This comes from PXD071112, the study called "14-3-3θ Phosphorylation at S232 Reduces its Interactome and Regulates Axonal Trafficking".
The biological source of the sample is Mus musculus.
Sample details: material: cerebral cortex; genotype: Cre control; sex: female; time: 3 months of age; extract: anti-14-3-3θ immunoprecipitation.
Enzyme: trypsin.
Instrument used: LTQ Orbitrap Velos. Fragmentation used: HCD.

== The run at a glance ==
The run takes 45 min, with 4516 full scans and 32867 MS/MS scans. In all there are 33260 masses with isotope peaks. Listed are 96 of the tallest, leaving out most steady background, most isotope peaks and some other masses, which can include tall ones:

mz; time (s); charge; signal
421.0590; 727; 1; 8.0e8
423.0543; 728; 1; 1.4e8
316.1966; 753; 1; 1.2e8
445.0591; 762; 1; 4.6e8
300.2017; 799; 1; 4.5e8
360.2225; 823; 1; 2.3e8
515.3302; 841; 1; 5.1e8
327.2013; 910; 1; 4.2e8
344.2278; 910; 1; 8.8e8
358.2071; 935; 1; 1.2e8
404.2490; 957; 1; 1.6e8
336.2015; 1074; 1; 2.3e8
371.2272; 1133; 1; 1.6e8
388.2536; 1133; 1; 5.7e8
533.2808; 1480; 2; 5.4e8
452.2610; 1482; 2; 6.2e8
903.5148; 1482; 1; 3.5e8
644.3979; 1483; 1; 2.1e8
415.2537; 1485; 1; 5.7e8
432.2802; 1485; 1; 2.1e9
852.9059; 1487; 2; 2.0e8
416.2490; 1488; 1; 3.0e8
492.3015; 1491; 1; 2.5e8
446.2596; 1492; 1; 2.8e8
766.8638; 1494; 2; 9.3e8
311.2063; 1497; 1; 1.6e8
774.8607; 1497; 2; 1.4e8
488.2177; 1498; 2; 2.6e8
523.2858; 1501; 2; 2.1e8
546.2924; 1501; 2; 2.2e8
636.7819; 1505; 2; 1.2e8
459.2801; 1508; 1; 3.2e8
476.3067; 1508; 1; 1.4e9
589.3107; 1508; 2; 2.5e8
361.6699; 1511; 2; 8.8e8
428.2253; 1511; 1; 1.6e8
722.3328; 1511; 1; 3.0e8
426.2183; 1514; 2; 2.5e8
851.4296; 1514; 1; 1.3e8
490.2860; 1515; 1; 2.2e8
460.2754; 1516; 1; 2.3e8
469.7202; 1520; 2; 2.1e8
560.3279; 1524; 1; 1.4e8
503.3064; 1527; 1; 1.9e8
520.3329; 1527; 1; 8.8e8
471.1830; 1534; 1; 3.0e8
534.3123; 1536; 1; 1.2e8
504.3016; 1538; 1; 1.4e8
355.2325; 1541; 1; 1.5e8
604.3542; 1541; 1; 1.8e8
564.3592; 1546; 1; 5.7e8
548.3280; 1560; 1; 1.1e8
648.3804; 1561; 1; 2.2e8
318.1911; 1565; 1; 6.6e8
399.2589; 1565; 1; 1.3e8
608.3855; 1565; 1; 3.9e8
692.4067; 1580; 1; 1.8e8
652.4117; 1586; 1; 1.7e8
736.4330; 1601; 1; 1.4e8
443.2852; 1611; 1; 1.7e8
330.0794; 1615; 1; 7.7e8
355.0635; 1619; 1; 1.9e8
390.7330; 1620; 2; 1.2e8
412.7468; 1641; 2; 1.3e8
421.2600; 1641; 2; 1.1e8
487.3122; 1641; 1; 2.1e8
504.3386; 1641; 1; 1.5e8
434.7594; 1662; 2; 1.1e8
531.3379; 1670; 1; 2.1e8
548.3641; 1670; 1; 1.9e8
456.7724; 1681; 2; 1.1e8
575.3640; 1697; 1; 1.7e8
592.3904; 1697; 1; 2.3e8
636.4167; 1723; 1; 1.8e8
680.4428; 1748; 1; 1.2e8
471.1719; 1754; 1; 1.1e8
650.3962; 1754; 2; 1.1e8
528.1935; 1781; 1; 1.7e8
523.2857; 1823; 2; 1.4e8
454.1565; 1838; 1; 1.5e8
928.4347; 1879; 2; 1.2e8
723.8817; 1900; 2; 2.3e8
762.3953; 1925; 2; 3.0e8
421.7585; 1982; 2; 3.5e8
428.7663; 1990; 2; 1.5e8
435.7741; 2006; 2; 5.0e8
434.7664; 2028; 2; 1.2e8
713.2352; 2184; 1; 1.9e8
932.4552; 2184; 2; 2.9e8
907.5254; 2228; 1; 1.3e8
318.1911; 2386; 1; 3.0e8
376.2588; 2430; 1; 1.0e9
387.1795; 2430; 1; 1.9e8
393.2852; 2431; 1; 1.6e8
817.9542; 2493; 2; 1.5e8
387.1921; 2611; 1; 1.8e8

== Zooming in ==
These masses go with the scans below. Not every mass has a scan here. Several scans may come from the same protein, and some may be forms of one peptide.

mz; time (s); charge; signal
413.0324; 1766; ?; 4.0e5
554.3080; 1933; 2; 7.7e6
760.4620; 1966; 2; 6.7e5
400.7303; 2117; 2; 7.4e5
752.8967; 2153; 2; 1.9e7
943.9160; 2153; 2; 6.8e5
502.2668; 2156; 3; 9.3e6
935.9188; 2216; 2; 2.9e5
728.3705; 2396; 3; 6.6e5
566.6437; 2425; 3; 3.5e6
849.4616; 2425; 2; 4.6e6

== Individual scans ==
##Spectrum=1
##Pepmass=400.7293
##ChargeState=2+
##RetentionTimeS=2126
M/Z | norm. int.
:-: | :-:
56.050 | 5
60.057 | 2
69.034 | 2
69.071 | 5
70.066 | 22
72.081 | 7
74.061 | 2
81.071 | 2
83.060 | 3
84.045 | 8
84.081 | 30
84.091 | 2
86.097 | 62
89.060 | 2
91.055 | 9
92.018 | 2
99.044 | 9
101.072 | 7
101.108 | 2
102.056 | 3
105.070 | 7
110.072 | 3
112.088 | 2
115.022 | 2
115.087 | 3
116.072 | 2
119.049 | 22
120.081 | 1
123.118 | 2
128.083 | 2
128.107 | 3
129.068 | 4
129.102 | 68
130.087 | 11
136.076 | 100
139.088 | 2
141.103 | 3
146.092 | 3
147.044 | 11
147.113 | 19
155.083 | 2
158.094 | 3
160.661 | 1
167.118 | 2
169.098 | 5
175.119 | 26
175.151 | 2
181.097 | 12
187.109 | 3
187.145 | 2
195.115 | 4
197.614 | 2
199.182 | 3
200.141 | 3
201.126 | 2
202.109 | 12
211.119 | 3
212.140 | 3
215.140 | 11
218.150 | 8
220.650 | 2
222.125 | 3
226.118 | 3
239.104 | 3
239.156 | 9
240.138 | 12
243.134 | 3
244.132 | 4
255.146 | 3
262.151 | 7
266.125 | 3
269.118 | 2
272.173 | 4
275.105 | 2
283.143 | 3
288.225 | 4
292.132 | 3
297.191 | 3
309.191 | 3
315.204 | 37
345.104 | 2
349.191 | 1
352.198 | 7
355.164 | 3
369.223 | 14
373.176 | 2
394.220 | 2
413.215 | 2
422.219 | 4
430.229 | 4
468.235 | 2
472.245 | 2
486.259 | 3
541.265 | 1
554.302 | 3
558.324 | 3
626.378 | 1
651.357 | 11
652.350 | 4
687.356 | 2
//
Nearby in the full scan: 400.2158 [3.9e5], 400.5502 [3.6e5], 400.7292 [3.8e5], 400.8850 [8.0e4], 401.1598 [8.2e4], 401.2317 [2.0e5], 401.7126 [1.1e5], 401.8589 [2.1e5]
Proposed peptide: (ac)-ISKDPAK
Confidence: 95%
Protein: UDENN domain-containing protein (Dennd2c, Q8C8V8)
Marked peaks: 129.10 y1-H2O | 86.10 Imm-L/I | 315.20 y3 | 84.08 Imm-K-NH3 | 70.07 Imm-P | 147.11 y1 | 215.14 a2 | 130.09 y1-NH3 | 218.15 y2 | 430.23 y4 | 486.26 b4 | 297.19 y3-H2O | 243.13 b2 | 128.11 a1 | 200.14 y2-H2O | 558.32 y5 | 201.13 y2-NH3 | 101.11 Imm-K

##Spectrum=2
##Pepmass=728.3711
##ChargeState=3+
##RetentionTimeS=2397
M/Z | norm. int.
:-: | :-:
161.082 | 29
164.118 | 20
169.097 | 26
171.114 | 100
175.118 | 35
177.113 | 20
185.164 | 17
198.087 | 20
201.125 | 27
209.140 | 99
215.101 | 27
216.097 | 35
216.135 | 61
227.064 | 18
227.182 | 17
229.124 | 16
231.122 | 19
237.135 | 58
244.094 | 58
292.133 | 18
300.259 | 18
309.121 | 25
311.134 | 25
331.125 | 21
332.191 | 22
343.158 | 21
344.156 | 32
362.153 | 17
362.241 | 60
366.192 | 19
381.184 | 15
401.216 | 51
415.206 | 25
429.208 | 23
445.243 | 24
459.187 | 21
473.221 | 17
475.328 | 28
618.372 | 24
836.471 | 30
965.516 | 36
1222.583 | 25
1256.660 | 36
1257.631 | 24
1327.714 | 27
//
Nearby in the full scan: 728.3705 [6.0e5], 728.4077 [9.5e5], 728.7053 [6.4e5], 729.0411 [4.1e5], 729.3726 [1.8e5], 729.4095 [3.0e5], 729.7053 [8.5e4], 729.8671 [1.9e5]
Proposed peptide: GIVDQSQQAYQEAFE(me)ISKK
Confidence: 20%
Other possibilities: GIVDQSQQAYQE(me)AFEISKK [20%]
The site of the modification is ambiguous.
Protein: 14-3-3 protein zeta/delta (Ywhaz, P63101), if the peptide is right
Marked peaks under the best match: 171.11 b2 | 362.24 y3 | 965.52 y8 | 1256.66 y10 | 344.16 int QSQ | 475.33 y4 | 1327.71 y11 | 618.37 y5 | 459.19 int DQSQ | 331.13 int DQS

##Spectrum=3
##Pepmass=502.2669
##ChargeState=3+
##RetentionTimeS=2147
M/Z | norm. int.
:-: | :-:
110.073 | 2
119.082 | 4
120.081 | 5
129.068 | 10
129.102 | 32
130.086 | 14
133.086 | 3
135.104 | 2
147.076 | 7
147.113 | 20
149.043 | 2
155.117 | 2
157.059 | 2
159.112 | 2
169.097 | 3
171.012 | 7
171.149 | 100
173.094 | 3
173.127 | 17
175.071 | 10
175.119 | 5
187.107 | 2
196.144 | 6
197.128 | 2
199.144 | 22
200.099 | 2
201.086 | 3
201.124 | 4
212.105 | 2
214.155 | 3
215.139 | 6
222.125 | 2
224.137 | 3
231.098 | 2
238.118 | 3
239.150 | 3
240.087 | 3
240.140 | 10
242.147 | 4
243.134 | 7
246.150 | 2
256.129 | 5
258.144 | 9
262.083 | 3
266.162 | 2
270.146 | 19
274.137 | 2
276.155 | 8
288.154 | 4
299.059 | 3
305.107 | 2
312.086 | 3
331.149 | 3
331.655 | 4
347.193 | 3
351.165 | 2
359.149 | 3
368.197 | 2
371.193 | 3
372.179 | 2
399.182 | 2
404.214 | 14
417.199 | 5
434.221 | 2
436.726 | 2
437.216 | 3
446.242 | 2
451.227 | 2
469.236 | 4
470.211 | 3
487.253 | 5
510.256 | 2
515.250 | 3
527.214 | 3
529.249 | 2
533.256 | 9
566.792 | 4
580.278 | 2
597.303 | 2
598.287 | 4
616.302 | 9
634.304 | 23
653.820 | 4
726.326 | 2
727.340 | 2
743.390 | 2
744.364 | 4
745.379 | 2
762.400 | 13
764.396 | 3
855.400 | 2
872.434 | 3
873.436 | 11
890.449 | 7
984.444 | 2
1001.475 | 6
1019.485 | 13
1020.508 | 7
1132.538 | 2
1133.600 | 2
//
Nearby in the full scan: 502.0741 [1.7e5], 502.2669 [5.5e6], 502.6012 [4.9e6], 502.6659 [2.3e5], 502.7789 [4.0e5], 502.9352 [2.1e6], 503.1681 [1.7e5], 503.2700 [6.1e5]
Proposed peptide: VVSSIEQKTEGAEK
Confidence: 99%
Protein: 14-3-3 protein zeta/delta (Ywhaz, P63101)
Marked peaks: 171.15 a2 | 129.10 y1-H2O | 634.30 y6 | 199.14 b2 | 147.11 y1 | 270.15 int SSI-H2O | 173.13 int SI-CO | 130.09 y1-NH3 | 404.21 y4 | 762.40 y7 | 873.44 y8-NH3 | 175.07 int SS | 533.26 y5 | 616.30 y6-H2O | 258.14 y2-H2O | 276.16 y2 | 890.45 y8 | 147.08 int SS-CO | 243.13 int IE | 215.14 int IE-CO | 487.25 int EQKT | 256.13 int VSS-H2O | 417.20 int SSIE | 288.15 int SSI | 201.12 int SI | 566.79 y10²⁺ | 653.82 y12²⁺ | 371.19 int IEQ | 169.10 int VS-H2O | 515.25 y5-H2O | 347.19 y3 | 201.09 int AE | 437.22 y8-NH3²⁺ | 745.38 y7-NH3 | 436.73 y8-H2O²⁺ | 274.14 int VSS | 187.11 int VS | 231.10 int TE | 510.26 y9²⁺ | 159.11 int VS-CO | 743.39 b7

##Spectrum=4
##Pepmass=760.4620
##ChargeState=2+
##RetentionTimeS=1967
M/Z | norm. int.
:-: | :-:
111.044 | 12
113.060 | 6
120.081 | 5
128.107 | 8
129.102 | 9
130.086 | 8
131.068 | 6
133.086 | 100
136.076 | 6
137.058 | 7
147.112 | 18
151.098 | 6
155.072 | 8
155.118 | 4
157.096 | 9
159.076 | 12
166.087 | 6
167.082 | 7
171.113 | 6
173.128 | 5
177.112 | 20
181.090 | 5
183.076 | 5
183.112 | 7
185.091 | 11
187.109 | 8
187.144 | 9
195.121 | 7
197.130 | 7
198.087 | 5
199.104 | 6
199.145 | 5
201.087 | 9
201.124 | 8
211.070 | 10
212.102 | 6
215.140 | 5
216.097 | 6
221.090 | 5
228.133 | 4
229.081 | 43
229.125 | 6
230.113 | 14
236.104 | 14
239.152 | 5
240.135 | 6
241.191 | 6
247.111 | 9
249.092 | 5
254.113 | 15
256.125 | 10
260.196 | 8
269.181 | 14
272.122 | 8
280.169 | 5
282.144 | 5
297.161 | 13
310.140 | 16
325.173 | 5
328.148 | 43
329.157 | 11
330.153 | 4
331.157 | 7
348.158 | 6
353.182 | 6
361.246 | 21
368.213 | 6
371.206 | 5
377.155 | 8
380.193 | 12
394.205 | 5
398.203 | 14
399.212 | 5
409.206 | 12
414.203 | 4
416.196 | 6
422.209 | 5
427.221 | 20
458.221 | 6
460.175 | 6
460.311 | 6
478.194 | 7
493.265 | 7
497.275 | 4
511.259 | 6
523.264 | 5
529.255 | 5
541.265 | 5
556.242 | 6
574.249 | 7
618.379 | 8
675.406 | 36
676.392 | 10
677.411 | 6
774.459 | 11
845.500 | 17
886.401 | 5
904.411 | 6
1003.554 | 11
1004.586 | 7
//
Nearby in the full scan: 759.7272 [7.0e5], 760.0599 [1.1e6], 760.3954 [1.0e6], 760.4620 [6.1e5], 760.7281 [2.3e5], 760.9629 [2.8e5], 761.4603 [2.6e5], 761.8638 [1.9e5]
Proposed peptide: unidentified

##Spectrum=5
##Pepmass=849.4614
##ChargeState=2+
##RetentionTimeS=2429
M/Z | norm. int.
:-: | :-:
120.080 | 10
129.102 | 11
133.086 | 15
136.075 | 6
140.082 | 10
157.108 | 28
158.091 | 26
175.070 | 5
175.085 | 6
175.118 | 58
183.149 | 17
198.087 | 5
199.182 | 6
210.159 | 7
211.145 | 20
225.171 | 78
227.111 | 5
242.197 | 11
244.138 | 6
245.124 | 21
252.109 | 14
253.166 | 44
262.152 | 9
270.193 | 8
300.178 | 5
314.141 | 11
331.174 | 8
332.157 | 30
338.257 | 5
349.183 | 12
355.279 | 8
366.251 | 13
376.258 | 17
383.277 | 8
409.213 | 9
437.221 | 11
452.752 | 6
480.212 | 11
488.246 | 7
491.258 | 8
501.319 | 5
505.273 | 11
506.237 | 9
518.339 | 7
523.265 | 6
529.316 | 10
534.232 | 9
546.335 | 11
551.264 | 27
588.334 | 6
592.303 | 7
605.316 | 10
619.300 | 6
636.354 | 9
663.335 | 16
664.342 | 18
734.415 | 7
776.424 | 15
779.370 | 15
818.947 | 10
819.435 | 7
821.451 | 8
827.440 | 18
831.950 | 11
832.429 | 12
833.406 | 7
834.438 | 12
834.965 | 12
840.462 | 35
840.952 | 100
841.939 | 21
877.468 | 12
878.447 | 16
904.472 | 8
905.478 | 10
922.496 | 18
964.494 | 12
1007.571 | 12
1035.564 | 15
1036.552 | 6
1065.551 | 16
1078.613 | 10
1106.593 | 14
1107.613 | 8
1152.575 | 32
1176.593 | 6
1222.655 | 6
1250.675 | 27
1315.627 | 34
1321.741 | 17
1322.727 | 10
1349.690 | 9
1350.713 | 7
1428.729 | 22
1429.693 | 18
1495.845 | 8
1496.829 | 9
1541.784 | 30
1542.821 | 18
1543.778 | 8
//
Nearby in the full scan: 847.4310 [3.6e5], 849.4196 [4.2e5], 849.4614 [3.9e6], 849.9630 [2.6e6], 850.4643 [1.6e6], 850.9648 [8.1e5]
Proposed peptide: RIIYFQDEGSLTKK
Confidence: 85%
Protein: Spondin-1 (Spon1, Q8VCC9)
Marked peaks: 840.95 precursor-NH3²⁺ | 253.17 b2-NH3 | 840.46 precursor-H2O²⁺ | 1315.63 y11 | 1152.58 y10 | 1428.73 y12 | 376.26 y3 | 1065.55 b8 | 776.42 b13²⁺ | 366.25 b3-NH3 | 877.47 y8 | 546.34 b4 | 242.20 a2 | 129.10 y1-H2O | 120.08 Imm-F | 529.32 b4-NH3 | 821.45 b6 | 270.19 b2 | 355.28 a3 | 383.28 b3 | 136.08 Imm-Y

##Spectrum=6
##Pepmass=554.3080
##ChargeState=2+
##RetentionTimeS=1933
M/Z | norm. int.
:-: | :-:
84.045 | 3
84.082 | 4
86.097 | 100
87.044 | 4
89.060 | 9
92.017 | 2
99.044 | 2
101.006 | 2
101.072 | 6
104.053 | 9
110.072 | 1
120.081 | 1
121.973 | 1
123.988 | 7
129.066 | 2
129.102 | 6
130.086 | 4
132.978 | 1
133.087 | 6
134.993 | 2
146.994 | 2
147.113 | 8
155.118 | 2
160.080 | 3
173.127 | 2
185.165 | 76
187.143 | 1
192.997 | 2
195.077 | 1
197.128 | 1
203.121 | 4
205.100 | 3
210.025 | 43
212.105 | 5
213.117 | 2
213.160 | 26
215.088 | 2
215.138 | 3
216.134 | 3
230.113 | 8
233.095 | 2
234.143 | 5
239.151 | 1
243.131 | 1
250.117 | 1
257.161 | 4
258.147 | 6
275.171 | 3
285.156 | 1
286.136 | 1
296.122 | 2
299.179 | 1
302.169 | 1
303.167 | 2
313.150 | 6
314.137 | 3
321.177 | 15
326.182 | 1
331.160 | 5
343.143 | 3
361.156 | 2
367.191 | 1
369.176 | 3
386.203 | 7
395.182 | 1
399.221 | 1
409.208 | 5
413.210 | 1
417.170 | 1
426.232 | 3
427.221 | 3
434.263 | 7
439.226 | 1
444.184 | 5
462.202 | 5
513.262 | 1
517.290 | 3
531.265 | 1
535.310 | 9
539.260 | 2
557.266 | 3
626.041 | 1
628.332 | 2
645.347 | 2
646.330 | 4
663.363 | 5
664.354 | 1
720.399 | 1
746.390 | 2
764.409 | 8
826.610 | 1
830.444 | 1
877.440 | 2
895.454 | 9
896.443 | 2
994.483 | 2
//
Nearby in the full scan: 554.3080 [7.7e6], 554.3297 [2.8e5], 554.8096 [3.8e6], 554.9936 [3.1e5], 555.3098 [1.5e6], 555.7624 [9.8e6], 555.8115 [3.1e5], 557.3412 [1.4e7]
Proposed peptide: IVMTQTLSSK
Confidence: 75%
Marked peaks: 86.10 Imm-L/I | 185.17 a2 | 213.16 b2 | 321.18 y3 | 535.31 y5 | 895.45 y8 | 104.05 Imm-M | 764.41 y7 | 230.11 int TQ | 147.11 y1 | 434.26 y4 | 129.10 y1-H2O | 101.07 Imm-Q | 313.15 int TQT-H2O | 212.11 int TQ-H2O | 663.36 y6 | 234.14 y2 | 462.20 int MTQT | 331.16 int TQT | 84.08 Imm-K-NH3 | 646.33 y6-NH3 | 130.09 y1-NH3 | 343.14 int MTQ-H2O | 84.05 Imm-Q-NH3 | 215.14 int TL | 517.29 y5-H2O | 205.10 int MT-CO | 216.13 y2-H2O | 303.17 y3-H2O | 233.10 int MT | 361.16 int MTQ | 746.39 y7-H2O | 877.44 y8-H2O | 645.35 y6-H2O | 197.13 int TL-H2O | 187.14 int TL-CO | 302.17 int TLS | 439.23 y8-H2O²⁺

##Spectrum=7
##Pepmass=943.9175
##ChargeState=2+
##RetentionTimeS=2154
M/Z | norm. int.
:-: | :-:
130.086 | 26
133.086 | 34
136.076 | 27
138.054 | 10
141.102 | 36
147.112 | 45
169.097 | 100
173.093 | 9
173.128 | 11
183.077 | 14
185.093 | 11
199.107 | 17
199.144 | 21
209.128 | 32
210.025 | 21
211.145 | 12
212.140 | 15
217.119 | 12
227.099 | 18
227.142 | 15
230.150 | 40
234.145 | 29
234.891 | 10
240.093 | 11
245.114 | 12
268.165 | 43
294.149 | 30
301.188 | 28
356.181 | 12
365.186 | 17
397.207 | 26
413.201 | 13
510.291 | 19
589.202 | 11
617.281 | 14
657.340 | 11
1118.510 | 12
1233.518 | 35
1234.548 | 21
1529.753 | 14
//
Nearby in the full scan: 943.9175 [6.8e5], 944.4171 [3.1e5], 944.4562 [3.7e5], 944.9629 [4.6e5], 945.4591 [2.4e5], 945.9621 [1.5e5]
Proposed peptide: (ac)-LAEQAERYDDMASAM(ox)K
Confidence: 35%
Protein: 14-3-3 protein eta (Ywhah, P68510), if the peptide is right
Marked peaks: 147.11 y1 | 230.15 y2-CH4SO | 1233.52 b10 | 209.13 b2-H2O | 294.15 y2 | 301.19 y3-CH4SO | 136.08 Imm-Y | 130.09 y1-NH3 | 199.14 a2 | 365.19 y3 | 227.14 b2 | 617.28 b10²⁺ | 1118.51 b9 | 356.18 b3

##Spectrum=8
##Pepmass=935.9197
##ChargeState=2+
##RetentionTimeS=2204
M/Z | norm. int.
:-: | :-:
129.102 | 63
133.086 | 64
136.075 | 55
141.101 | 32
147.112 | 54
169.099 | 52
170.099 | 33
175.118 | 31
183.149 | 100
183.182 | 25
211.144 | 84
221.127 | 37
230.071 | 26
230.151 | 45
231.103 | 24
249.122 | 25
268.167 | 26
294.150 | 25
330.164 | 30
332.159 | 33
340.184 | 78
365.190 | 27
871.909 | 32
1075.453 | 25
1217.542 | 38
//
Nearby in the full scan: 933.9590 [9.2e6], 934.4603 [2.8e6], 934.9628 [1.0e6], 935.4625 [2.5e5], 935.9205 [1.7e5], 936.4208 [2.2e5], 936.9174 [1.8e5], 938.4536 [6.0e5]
Proposed peptide: (+26)-LAEQAERYDDMASAM(ox)K
Confidence: 35%
Protein: 14-3-3 protein eta (Ywhah, P68510), if the peptide is right
Marked peaks: 183.15 a2 | 211.14 b2 | 340.18 b3 | 129.10 y1-H2O | 136.08 Imm-Y | 147.11 y1 | 230.15 y2-CH4SO | 1217.54 b10 | 365.19 y3 | 294.15 y2

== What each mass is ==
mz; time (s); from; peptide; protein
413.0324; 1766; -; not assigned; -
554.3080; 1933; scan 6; IVMTQTLSSK (uncertain); -
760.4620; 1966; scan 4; not assigned; -
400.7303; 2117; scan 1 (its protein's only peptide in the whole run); (ac)-ISKDPAK; Dennd2c (rests on one peptide)
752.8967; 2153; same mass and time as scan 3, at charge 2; VVSSIEQKTEGAEK; Ywhaz
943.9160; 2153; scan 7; (ac)-LAEQAERYDDMASAM(ox)K (only a guess); Ywhah, if the peptide is right
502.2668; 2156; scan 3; VVSSIEQKTEGAEK; Ywhaz
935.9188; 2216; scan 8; (+26)-LAEQAERYDDMASAM(ox)K (only a guess); Ywhah, if the peptide is right
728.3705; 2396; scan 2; GIVDQSQQAYQEAFE(me)ISKK (only a guess); Ywhaz, if the peptide is right
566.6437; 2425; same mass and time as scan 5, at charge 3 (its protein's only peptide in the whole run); RIIYFQDEGSLTKK; Spon1 (rests on one peptide)
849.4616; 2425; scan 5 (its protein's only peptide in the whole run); RIIYFQDEGSLTKK; Spon1 (rests on one peptide)